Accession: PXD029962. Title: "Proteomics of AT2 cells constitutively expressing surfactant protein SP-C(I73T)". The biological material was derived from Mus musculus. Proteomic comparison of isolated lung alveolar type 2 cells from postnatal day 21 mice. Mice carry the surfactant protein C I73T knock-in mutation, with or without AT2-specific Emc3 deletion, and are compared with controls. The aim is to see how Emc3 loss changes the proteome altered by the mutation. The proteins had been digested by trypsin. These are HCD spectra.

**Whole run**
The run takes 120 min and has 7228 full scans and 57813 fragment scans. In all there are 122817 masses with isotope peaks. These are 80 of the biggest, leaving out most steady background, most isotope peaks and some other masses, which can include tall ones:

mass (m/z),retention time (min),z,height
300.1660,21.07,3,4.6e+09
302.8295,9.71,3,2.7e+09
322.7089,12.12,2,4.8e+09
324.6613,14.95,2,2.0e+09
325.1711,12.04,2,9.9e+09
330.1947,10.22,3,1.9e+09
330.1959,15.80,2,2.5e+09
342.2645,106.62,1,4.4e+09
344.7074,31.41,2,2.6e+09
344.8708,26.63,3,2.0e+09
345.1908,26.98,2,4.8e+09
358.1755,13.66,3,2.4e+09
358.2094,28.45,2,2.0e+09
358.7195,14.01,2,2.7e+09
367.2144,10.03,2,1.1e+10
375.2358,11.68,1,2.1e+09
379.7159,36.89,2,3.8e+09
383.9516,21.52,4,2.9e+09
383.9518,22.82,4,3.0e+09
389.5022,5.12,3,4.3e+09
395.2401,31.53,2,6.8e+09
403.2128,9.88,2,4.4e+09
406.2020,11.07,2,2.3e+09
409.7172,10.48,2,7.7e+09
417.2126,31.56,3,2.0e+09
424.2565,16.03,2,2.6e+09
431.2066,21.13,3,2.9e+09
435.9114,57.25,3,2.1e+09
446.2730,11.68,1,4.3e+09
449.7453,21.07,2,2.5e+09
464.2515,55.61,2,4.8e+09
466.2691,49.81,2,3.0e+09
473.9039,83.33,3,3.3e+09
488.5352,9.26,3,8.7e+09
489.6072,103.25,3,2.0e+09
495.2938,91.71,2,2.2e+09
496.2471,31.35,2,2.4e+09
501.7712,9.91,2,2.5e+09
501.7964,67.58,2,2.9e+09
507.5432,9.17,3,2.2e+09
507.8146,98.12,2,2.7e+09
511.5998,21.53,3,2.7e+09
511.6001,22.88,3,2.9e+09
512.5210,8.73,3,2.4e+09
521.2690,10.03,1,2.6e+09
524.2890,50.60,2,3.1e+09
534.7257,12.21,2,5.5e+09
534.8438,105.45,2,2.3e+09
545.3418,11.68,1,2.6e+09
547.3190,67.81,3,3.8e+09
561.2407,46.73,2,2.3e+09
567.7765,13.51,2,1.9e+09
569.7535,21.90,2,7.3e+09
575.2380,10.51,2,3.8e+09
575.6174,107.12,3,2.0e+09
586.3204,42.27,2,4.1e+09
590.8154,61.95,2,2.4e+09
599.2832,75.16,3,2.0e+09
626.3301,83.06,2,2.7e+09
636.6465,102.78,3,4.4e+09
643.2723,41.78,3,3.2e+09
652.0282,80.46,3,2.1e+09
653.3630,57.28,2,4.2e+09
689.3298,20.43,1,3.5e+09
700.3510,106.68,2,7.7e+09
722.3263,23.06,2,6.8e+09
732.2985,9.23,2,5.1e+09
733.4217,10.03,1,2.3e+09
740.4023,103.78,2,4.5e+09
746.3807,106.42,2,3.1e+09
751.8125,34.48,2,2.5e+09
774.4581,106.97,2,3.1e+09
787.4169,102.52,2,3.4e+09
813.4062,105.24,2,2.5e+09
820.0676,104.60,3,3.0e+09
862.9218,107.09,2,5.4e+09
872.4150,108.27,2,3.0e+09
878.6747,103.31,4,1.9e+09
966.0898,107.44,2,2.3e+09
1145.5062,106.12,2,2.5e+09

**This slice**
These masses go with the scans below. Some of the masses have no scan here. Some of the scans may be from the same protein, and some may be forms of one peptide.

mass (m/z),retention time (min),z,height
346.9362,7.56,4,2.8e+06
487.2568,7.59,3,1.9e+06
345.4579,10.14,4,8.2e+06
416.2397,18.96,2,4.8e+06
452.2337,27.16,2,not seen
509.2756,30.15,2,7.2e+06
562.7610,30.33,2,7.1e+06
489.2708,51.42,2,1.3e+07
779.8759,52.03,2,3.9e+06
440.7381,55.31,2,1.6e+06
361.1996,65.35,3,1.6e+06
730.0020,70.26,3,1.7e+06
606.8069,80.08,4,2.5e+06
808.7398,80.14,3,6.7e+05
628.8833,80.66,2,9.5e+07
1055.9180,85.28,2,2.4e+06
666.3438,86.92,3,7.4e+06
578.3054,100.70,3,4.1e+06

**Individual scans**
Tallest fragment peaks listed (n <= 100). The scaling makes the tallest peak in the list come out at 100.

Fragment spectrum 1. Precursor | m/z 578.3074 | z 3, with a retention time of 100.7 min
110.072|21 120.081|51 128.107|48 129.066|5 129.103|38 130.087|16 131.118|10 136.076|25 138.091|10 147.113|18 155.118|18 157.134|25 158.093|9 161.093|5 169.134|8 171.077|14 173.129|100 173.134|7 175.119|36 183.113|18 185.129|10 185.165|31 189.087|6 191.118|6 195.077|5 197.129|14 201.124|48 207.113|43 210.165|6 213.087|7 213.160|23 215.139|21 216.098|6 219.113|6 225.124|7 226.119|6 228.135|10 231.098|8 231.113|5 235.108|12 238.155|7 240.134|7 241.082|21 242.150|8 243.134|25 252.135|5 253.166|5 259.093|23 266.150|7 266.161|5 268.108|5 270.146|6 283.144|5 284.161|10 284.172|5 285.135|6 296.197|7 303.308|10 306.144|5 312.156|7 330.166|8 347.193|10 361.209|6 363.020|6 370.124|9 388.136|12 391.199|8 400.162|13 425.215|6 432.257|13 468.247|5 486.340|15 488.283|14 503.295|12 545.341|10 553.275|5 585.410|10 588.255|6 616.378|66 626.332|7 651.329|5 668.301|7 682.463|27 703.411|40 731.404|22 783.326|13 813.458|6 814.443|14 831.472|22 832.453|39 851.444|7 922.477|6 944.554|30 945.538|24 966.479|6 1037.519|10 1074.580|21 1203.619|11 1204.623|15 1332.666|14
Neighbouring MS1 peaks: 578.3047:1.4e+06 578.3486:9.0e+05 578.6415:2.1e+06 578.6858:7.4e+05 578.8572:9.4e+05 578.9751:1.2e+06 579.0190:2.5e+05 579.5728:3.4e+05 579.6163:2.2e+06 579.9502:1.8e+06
Leading candidate: VTSLEEELTDLRAEK
How sure: 99%
Peak identities: 129.103 y1-H2O, 130.087 y1-NH3, 147.113 y1, 173.129 a2, 183.113 b2-H2O, 201.124 b2, 270.146 b3-H2O, 330.166 y3-NH3, 347.193 y3, 370.124 internal-EEE-H2O, 388.136 internal-EEE, 503.295 y4, 616.378 y5, 731.404 y6, 814.443 y7-H2O, 832.453 y7, 945.538 y8, 1074.580 y9, 1203.619 y10, 1204.623 y10 isotope, 1332.666 y11

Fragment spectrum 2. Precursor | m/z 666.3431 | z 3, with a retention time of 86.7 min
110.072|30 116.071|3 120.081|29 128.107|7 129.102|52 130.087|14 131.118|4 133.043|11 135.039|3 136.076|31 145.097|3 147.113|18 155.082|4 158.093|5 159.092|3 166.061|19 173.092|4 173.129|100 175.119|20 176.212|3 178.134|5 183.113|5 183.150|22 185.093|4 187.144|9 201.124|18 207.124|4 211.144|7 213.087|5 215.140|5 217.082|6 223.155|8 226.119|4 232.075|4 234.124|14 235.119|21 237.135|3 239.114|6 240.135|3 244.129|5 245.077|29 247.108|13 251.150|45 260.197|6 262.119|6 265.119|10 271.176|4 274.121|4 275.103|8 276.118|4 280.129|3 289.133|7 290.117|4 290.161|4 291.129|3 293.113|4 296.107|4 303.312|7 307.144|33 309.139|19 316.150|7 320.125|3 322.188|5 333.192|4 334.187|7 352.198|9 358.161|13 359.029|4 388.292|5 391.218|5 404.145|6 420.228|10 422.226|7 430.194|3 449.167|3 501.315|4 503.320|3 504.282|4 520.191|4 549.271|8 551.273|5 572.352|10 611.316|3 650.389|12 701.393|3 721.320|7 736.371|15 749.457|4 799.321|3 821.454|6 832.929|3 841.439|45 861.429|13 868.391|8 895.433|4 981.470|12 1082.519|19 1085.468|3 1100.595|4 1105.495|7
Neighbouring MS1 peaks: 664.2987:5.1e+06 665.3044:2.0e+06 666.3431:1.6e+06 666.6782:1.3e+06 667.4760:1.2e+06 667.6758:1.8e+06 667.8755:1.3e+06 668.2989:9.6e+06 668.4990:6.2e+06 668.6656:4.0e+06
Leading candidate: TVDPLPLREDC[Carbamidomethyl]EANVLR
How sure: 99%
Peak identities: 133.043 imm. C(cam), 158.093 y1-NH3, 173.129 a2, 175.119 y1, 183.113 b2-H2O, 201.124 b2, 271.176 y2-NH3, 316.150 b3, 501.315 y4, 572.352 y5, 611.316 internal-PLRED, 701.393 y6, 736.371 y12 2+, 832.929 y14-NH3 2+, 841.439 y14 2+, 861.429 y7, 1105.495 y9

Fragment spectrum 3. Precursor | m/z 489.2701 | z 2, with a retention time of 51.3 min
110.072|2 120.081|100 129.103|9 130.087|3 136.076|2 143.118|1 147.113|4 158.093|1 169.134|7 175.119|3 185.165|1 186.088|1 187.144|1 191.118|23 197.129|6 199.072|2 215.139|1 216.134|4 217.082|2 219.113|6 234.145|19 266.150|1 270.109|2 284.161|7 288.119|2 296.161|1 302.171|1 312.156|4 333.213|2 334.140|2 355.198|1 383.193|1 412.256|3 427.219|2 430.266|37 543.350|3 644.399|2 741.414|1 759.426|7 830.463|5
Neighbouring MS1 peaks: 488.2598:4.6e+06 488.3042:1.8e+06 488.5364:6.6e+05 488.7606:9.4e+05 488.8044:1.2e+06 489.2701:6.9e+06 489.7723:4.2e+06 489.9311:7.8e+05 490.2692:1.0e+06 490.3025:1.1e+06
Leading candidate: FADTLPVSK
How sure: 99%
Peak identities: 120.081 imm. F, 129.103 y1-H2O, 130.087 y1-NH3, 147.113 y1, 169.134 internal-PV-CO, 187.144 internal-TL-CO, 191.118 a2, 197.129 internal-PV, 199.072 internal-DT-H2O, 215.139 internal-TL, 216.134 y2-H2O, 217.082 internal-DT, 219.113 b2, 234.145 y2, 266.150 internal-PVS-H2O, 270.109 internal-ADT-H2O, 284.161 internal-PVS, 288.119 internal-ADT, 333.213 y3, 334.140 b3, 412.256 y4-H2O, 427.219 internal-DTLP, 430.266 y4, 543.350 y5, 644.399 y6, 741.414 y7-H2O, 759.426 y7, 830.463 y8

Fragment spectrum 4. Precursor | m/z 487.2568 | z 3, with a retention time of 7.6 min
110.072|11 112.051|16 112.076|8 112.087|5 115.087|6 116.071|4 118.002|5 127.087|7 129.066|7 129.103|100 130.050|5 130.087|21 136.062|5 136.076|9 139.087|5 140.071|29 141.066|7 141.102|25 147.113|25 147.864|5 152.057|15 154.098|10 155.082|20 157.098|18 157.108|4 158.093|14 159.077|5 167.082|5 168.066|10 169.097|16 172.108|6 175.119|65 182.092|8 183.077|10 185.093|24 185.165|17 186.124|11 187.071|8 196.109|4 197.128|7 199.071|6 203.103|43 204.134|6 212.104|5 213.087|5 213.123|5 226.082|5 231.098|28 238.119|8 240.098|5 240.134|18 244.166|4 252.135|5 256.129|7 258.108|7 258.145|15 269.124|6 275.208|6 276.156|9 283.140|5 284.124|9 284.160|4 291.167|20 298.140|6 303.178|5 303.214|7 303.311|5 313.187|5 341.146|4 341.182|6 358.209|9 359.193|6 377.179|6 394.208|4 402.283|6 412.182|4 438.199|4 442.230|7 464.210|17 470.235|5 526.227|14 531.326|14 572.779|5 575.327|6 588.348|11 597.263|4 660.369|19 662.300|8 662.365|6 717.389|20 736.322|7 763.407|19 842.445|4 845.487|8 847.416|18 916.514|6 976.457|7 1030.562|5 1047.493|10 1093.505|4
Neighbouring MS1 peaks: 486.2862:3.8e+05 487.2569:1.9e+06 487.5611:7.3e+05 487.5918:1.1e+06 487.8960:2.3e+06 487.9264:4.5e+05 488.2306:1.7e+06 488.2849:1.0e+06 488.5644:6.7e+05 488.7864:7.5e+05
Leading candidate: QATENAK[Carbamidomethyl]EEVKR
How sure: 55%
Close rivals: QATENAKE[Carbamidomethyl]EVKR (10%); QATENAKEE[Carbamidomethyl]VKR (5%); anything else (30%)
Localization is not certain.
Peak identities (top candidate): 112.087 imm. R-NH3, 157.108 y1-H2O, 158.093 y1-NH3, 172.108 a2, 175.119 y1, 182.092 b2-H2O, 183.077 b2-NH3, 283.140 b3-H2O, 284.124 b3-NH3, 303.214 y2, 402.283 y3, 412.182 b4-H2O, 526.227 b5-H2O, 531.326 y4, 597.263 b6-H2O, 660.369 y5, 845.487 y6, 1030.562 y8

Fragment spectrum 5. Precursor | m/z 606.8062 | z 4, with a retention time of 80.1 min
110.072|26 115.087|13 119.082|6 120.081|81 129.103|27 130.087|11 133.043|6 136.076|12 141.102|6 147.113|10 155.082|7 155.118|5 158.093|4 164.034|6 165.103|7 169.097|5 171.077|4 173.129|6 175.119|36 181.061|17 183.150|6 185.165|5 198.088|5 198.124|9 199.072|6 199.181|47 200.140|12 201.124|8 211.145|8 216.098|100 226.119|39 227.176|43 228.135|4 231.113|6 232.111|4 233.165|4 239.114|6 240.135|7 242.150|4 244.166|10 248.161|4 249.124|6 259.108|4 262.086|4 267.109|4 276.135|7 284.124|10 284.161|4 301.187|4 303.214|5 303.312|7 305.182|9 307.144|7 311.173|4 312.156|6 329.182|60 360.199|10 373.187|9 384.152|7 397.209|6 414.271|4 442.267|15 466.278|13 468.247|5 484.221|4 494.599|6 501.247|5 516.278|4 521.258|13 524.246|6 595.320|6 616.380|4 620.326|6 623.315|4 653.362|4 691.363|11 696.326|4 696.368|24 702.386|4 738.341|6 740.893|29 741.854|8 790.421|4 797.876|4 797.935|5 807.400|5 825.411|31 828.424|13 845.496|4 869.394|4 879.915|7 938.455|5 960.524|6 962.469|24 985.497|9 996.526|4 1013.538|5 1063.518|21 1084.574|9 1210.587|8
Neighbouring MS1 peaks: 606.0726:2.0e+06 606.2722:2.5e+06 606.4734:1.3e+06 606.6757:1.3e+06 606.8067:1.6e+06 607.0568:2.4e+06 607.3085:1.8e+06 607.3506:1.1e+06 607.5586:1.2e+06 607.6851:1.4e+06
Leading candidate: SQIIPQFQGNTFTHETEYKR
How sure: 99%
Peak identities: 110.072 imm. H, 120.081 imm. F, 136.076 imm. Y, 158.093 y1-NH3, 175.119 y1, 183.150 internal-IP-CO, 198.088 b2-H2O, 198.124 internal-PQ-CO, 199.072 b2-NH3, 199.181 internal-II-CO, 211.145 internal-IP, 216.098 b2, 226.119 internal-PQ, 227.176 internal-II, 231.113 internal-TF-H2O, 239.114 internal-TH, 242.150 internal-QI, 249.124 internal-TF, 267.109 internal-HE, 276.135 internal-QF, 301.187 a3, 303.214 y2, 311.173 b3-H2O, 312.156 b3-NH3, 329.182 b3, 373.187 internal-PQF, 414.271 a4, 442.267 b4, 466.278 y3, 501.247 internal-PQFQ, 595.320 y4, 696.368 y5, 741.854 y12 2+, 807.400 y6-H2O, 825.411 y6, 962.469 y7, 1063.518 y8, 1210.587 y9

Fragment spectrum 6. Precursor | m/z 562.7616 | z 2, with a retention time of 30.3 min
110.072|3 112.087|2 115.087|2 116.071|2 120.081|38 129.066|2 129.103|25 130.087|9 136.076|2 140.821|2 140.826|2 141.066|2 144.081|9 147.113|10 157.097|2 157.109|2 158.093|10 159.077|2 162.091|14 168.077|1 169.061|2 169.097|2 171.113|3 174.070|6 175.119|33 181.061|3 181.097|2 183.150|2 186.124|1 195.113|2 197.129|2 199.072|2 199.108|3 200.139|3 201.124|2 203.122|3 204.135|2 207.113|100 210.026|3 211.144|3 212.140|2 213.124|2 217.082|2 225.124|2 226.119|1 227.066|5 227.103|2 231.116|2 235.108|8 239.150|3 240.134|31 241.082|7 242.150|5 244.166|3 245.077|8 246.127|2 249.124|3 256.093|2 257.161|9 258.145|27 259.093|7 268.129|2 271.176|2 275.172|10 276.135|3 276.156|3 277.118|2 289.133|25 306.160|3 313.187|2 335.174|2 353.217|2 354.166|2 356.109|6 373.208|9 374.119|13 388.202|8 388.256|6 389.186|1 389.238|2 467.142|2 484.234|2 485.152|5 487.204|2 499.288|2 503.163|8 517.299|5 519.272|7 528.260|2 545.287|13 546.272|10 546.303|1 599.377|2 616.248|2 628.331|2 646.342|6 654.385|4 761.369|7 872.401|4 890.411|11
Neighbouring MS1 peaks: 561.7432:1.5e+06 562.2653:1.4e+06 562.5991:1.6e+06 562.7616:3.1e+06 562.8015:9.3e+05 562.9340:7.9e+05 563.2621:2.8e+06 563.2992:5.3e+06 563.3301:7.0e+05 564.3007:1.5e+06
Leading candidate: SFEDEEIQK
How sure: 99%
Peak identities: 120.081 imm. F, 129.103 y1-H2O, 130.087 y1-NH3, 147.113 y1, 207.113 a2, 235.108 b2, 257.161 y2-H2O, 258.145 y2-NH3, 275.172 y2, 356.109 internal-EDE-H2O, 374.119 internal-EDE, 388.256 y3, 487.204 internal-DEEI, 499.288 y4-H2O, 503.163 internal-EDEE, 517.299 y4, 628.331 y5-H2O, 646.342 y5, 761.369 y6, 872.401 y7-H2O, 890.411 y7

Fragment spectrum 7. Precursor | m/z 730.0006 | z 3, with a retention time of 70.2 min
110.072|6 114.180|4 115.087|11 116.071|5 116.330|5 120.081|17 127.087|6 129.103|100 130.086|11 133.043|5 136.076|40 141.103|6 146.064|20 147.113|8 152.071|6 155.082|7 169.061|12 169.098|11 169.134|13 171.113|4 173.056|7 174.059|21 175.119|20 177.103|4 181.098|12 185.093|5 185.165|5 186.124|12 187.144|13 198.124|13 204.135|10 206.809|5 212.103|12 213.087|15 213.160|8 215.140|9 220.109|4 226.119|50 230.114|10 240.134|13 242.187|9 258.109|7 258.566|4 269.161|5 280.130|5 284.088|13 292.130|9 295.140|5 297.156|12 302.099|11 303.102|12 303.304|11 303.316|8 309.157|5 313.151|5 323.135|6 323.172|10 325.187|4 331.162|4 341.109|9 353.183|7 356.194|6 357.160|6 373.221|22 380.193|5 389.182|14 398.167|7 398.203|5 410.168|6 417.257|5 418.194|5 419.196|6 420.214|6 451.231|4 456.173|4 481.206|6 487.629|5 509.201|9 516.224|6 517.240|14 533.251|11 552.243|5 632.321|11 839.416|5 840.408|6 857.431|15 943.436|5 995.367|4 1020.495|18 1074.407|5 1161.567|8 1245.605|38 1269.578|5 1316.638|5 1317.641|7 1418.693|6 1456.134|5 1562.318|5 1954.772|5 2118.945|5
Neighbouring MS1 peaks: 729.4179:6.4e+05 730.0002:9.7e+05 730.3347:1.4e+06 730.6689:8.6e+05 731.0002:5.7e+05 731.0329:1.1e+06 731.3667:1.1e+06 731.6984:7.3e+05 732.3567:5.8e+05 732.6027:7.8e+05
Leading candidate: [Acetyl]-MEGDGPAATAPQYQPVC[Carbamidomethyl]PTR
How sure: 99%
Peak identities: 133.043 imm. C(cam), 136.076 imm. Y, 146.064 a1, 174.059 b1, 175.119 y1, 226.119 internal-GPA, 240.134 internal-PAA, 284.088 internal-EGD-H2O, 297.156 internal-APQ, 302.099 internal-EGD, 303.102 b2, 325.187 internal-QPV, 356.194 y3-NH3, 357.160 internal-PVC[Carbamidomethyl], 373.221 y3, 389.182 internal-PQY, 398.203 internal-TAPQ, 420.214 y7-H2O 2+, 516.224 y4-NH3, 517.240 internal-PQYQ, 533.251 y4, 632.321 y5, 839.416 y7-H2O, 840.408 y7-NH3, 857.431 y7, 1020.495 y8, 1245.605 y10, 1316.638 y11, 1317.641 y11 isotope

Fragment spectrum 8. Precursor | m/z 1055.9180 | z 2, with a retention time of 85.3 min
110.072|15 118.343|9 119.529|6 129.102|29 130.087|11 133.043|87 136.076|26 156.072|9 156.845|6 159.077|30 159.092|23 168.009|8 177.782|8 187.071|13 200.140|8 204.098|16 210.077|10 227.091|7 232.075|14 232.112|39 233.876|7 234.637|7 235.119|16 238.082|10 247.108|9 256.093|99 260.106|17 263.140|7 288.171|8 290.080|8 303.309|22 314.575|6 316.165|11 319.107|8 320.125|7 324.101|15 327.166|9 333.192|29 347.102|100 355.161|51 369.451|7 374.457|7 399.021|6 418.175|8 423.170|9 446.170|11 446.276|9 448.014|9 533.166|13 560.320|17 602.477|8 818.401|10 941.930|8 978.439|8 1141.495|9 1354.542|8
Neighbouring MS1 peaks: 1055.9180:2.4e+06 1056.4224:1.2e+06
Leading candidate: DAC[Carbamidomethyl]VYNSC[Carbamidomethyl]YC[Carbamidomethyl]EENIWK
How sure: 99%
Peak identities: 129.102 y1-H2O, 130.087 y1-NH3, 133.043 imm. C(cam), 136.076 imm. Y, 159.077 a2, 159.092 imm. W, 187.071 b2, 316.165 y2-NH3, 319.107 a3, 333.192 y2, 347.102 b3, 418.175 a4, 423.170 internal-C[Carbamidomethyl]VY, 446.170 b4, 446.276 y3, 533.166 internal-C[Carbamidomethyl]EEN, 560.320 y4, 818.401 y6, 978.439 y7, 1141.495 y8

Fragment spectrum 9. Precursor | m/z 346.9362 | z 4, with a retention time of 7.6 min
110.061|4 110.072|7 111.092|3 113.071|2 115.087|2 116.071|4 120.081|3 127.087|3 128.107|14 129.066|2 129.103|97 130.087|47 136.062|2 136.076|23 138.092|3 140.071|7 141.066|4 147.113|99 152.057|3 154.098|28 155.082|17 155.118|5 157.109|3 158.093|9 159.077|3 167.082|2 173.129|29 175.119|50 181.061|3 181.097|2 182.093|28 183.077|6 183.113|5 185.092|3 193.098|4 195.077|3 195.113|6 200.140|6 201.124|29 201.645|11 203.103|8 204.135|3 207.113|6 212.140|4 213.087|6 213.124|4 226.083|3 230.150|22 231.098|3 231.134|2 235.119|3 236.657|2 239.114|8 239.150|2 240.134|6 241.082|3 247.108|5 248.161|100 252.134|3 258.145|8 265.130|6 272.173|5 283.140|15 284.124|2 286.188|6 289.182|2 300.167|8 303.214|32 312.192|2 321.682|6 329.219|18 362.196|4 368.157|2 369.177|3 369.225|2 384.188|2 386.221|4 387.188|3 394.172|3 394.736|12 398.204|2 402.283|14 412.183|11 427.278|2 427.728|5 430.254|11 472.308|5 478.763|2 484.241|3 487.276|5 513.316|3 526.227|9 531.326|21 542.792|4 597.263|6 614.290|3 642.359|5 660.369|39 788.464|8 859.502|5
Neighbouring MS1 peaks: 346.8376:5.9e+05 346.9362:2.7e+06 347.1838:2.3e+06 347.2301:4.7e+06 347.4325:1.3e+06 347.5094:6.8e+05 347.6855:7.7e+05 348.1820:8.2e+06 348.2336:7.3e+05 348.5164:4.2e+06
Leading candidate: QATE[Dehydrated]NAKEEVKR
How sure: 65%
Close rivals: QAT[Dehydrated]ENAKEEVKR (25%)
Localization is not certain.
Peak identities (top candidate): 157.109 y1-H2O, 158.093 y1-NH3, 175.119 y1, 182.093 b2-H2O, 183.077 b2-NH3, 201.645 y3 2+, 283.140 b3-H2O, 284.124 b3-NH3, 286.188 y2-NH3, 303.214 y2, 321.682 y5-H2O 2+, 362.196 y9 3+, 369.177 internal-KEE-H2O, 384.188 a4, 386.221 y6-NH3 2+, 387.188 internal-KEE, 394.172 b4-H2O, 394.736 y6 2+, 402.283 y3, 412.183 b4, 430.254 y7 2+, 478.763 y8-NH3 2+, 487.276 y8 2+, 513.316 y4-H2O, 526.227 b5, 531.326 y4, 542.792 y9 2+, 597.263 b6, 642.359 y5-H2O, 660.369 y5, 788.464 y6, 859.502 y7

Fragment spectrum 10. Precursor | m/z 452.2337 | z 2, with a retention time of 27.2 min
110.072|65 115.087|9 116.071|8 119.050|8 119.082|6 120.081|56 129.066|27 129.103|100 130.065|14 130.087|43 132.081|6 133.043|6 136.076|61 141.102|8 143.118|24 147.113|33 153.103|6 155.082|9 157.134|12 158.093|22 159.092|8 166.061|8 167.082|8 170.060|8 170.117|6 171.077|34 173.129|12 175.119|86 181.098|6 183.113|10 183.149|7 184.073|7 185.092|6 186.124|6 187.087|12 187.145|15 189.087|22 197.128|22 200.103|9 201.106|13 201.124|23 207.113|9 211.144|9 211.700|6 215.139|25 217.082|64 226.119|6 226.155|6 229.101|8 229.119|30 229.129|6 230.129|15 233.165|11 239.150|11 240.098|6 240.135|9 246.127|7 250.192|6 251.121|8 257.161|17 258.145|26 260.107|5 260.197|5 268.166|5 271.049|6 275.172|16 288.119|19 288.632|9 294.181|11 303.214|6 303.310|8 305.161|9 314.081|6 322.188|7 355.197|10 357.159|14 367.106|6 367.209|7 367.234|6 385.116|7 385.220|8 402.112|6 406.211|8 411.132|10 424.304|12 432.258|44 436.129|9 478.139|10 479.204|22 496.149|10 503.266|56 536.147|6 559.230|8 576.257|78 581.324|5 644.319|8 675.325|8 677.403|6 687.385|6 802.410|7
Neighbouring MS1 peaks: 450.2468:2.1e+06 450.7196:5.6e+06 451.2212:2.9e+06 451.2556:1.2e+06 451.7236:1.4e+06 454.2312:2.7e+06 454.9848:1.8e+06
Leading candidate: TDALPMQK
How sure: 99%
Peak identities: 129.103 y1-H2O, 130.087 y1-NH3, 147.113 y1, 189.087 a2, 217.082 b2, 257.161 y2-H2O, 258.145 y2-NH3, 275.172 y2, 288.119 b3, 406.211 y3, 503.266 y4, 687.385 y6, 802.410 y7

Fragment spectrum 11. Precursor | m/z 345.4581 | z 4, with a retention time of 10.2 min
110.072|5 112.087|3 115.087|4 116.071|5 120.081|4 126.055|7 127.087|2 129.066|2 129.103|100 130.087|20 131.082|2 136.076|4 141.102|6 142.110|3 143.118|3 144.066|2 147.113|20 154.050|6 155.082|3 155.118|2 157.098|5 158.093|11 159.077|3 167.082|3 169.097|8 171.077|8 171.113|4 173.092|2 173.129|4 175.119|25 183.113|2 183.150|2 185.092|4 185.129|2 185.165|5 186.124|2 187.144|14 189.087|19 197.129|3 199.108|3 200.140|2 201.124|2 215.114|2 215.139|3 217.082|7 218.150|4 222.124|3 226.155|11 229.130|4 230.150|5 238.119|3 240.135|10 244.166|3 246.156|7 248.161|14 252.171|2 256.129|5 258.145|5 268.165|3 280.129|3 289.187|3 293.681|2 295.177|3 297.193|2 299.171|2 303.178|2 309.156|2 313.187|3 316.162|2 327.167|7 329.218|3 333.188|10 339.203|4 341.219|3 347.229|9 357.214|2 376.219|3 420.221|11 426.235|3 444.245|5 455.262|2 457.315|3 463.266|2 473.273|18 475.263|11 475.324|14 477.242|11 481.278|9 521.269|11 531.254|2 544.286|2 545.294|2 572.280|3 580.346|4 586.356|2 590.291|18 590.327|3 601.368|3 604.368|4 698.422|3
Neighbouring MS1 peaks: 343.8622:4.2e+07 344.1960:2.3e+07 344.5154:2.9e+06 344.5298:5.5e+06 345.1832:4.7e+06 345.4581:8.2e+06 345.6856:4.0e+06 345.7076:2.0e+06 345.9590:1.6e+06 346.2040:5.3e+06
Leading candidate: SPKPAVTPKPSAAK
How sure: 99%
Peak identities: 129.103 y1-H2O, 130.087 y1-NH3, 147.113 y1, 157.098 b3 2+, 167.082 b2-H2O, 185.092 b2, 200.140 y2-H2O, 218.150 y2, 289.187 y3, 295.177 b3-H2O, 313.187 b3, 376.219 y4, 455.262 y5-H2O, 463.266 b5-H2O, 473.273 y5, 481.278 b5, 580.346 b6, 601.368 y6, 698.422 y7

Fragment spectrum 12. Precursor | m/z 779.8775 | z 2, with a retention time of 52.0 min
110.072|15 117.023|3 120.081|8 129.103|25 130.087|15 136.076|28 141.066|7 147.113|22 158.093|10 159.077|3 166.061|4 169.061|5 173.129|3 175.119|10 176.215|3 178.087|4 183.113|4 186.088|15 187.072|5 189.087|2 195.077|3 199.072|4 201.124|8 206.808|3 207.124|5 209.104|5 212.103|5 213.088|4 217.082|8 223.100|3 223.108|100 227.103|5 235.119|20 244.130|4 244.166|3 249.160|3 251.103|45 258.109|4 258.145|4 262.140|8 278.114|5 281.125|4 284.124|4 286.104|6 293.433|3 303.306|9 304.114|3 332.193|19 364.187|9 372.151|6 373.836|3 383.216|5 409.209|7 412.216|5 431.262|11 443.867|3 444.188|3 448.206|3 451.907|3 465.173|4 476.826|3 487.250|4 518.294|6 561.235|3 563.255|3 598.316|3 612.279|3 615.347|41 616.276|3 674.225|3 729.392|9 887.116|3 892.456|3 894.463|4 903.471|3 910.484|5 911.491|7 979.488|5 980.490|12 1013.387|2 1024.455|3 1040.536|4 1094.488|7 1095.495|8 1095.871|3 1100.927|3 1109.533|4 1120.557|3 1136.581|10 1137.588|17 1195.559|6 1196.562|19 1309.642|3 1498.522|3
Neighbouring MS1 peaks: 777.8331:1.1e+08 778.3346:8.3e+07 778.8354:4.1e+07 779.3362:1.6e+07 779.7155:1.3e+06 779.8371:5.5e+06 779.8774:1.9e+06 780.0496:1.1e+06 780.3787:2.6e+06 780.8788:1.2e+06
Leading candidate: SYLSESYNPSVGQK
How sure: 99%
Peak identities: 129.103 y1-H2O, 130.087 y1-NH3, 136.076 imm. Y, 147.113 y1, 158.093 internal-GQ-CO, 173.129 internal-LS-CO, 183.113 internal-LS-H2O, 186.088 internal-GQ, 189.087 internal-SE-CO, 199.072 internal-SE-H2O, 201.124 internal-LS, 212.103 internal-NP, 217.082 internal-SE, 223.108 a2, 244.130 internal-SVG, 251.103 b2, 258.145 y2-NH3, 278.114 internal-YN, 286.104 internal-SES-H2O, 304.114 internal-SES, 332.193 y3, 364.187 b3, 431.262 y4, 518.294 y5, 598.316 y6-NH3, 615.347 y6, 729.392 y7, 892.456 y8, 979.488 y9, 1195.559 y11

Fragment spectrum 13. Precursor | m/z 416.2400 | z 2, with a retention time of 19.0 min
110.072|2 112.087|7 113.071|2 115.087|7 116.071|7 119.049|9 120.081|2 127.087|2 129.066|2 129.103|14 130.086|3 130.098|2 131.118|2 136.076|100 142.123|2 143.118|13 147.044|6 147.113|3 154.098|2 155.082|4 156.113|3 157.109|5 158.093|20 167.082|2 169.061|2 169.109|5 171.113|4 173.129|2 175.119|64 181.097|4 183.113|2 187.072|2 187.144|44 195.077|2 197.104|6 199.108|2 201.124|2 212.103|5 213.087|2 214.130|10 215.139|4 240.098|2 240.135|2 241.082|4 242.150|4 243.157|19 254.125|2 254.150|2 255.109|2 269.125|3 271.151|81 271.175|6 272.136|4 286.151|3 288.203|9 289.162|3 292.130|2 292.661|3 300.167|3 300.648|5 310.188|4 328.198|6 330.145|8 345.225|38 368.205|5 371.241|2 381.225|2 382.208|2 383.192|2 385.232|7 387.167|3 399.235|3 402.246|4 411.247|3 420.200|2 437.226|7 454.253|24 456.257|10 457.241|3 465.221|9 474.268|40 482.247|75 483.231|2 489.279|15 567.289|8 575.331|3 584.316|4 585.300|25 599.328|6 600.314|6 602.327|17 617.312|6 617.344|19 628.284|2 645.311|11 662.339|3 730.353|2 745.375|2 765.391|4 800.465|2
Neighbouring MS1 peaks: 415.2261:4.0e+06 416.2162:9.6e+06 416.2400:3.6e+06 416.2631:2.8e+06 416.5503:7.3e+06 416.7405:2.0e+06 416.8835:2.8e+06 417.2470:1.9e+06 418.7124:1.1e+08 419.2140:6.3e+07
Leading candidate: TLQSLNR
How sure: 98%
Peak identities: 112.087 imm. R-NH3, 157.109 y1-H2O, 158.093 y1-NH3, 175.119 y1, 187.144 a2, 215.139 b2, 271.151 y2-H2O, 272.136 y2-NH3, 289.162 y2, 300.167 y5-H2O 2+, 402.246 y3, 489.279 y4, 599.328 y5-H2O, 600.314 y5-NH3

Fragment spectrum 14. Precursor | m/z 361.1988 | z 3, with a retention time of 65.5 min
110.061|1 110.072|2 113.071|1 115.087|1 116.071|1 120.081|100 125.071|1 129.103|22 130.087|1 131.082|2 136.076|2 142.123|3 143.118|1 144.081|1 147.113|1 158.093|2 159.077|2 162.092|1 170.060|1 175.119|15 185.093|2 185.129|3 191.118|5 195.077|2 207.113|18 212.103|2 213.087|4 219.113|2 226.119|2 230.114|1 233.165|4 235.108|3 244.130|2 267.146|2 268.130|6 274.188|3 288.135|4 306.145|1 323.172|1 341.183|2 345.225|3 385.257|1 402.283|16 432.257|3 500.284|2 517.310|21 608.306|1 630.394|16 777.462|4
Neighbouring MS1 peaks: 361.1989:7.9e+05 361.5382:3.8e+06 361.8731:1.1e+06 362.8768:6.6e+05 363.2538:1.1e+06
Leading candidate: no reliable match

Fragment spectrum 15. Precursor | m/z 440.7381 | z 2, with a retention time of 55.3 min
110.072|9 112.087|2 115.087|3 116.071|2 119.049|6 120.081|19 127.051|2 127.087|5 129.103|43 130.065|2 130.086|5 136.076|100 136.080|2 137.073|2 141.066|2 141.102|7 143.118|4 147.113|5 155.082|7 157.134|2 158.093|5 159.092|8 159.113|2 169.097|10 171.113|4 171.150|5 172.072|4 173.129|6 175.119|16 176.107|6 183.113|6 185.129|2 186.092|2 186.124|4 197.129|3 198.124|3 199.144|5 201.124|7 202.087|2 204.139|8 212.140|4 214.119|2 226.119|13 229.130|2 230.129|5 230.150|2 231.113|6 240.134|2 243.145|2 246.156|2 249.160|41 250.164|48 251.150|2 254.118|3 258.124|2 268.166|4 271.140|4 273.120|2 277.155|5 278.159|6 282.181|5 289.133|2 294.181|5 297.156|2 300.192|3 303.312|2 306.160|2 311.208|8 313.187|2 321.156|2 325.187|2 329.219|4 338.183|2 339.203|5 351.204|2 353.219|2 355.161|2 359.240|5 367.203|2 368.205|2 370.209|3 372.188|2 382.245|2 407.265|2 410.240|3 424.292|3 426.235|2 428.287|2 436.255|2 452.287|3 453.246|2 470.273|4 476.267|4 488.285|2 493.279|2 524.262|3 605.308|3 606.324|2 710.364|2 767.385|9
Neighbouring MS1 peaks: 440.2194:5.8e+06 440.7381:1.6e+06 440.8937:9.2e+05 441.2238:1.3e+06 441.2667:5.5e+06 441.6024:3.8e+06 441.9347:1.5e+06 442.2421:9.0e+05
Leading candidate: IGSVWYR
How sure: 95%
Peak identities: 112.087 imm. R-NH3, 136.076 imm. Y, 143.118 a2, 158.093 y1-NH3, 159.092 imm. W, 171.113 b2, 175.119 y1, 230.150 a3, 240.134 b3-H2O, 321.156 y2-NH3, 338.183 y2, 339.203 b4-H2O, 524.262 y3, 710.364 y5, 767.385 y6

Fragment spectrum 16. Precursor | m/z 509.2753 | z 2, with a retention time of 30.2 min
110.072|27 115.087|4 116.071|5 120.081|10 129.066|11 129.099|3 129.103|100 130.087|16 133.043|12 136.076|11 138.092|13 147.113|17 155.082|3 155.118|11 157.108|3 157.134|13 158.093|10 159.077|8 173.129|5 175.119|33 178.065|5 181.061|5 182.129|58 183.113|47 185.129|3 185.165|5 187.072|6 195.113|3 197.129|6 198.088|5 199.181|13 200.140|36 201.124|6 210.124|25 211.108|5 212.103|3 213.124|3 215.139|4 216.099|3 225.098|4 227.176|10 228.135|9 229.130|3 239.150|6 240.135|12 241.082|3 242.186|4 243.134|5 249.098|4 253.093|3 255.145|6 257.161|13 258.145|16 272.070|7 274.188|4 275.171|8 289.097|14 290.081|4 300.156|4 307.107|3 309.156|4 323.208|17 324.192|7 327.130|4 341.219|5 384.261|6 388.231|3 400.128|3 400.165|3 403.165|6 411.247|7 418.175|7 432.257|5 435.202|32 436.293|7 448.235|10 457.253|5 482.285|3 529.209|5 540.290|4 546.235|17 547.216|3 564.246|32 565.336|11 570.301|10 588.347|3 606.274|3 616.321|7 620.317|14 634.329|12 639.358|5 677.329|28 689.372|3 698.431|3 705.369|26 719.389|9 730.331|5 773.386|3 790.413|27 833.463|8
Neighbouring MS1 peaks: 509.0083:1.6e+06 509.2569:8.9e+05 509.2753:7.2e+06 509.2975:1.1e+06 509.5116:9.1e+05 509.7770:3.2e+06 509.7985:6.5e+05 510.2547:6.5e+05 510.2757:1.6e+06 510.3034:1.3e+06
Leading candidate: QVLLEC[Carbamidomethyl]QK
How sure: 99%
Peak identities: 129.103 y1-H2O, 130.087 y1-NH3, 133.043 imm. C(cam), 147.113 y1, 200.140 a2, 210.124 b2-H2O, 211.108 b2-NH3, 228.135 b2, 257.161 y2-H2O, 258.145 y2-NH3, 275.171 y2, 323.208 b3-H2O, 324.192 b3-NH3, 341.219 b3, 403.165 internal-LEC[Carbamidomethyl], 418.175 y3-NH3, 435.202 y3, 436.293 b4-H2O, 546.235 y4-H2O, 547.216 y4-NH3, 564.246 y4, 565.336 b5-H2O, 677.329 y5, 773.386 y6-NH3, 790.413 y6

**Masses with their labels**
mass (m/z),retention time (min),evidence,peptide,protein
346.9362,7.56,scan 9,QATE[Dehydrated]NAKEEVKR (site uncertain),Eef1g
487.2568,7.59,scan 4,QATENAK[Carbamidomethyl]EEVKR (uncertain),"Eef1g, if the peptide is right"
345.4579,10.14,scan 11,SPKPAVTPKPSAAK,Nolc1
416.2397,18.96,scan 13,TLQSLNR,Syne2
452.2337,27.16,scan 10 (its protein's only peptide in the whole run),TDALPMQK,Oma1 (rests on one peptide)
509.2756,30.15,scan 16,QVLLEC[Carbamidomethyl]QK,Syne2
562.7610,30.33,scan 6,SFEDEEIQK,Akap8
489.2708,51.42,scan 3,FADTLPVSK,Mdm1
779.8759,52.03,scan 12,SYLSESYNPSVGQK,Mdm1
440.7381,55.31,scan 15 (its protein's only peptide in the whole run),IGSVWYR,Nrbp2 (rests on one peptide)
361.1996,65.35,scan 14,no label,-
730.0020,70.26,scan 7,[Acetyl]-MEGDGPAATAPQYQPVC[Carbamidomethyl]PTR,Ntaq1
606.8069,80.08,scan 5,SQIIPQFQGNTFTHETEYKR,Mdm1
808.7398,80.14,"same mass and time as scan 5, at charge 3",SQIIPQFQGNTFTHETEYKR,Mdm1
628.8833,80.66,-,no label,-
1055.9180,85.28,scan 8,DAC[Carbamidomethyl]VYNSC[Carbamidomethyl]YC[Carbamidomethyl]EENIWK,Ntaq1
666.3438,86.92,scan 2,TVDPLPLREDC[Carbamidomethyl]EANVLR,Mdm1
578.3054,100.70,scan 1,VTSLEEELTDLRAEK,Fkbp15

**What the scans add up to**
- Scans 2, 3, 5 and 12: 4 peptides of Nuclear protein MDM1 (Mdm1, Q9D067). These scans cover residues 20-33, 221-240 and 588-613 of its 708 residues.
- Scans 7 and 8: 2 peptides of Protein N-terminal glutamine amidohydrolase (Ntaq1, Q80WB5). These scans cover residues 1-36 of its 209 residues.
- Scans 13 and 16: 2 peptides of Nesprin-2 (Syne2, Q6ZWQ0). These scans cover residues 5554-5560 and 6682-6689 of its 6874 residues.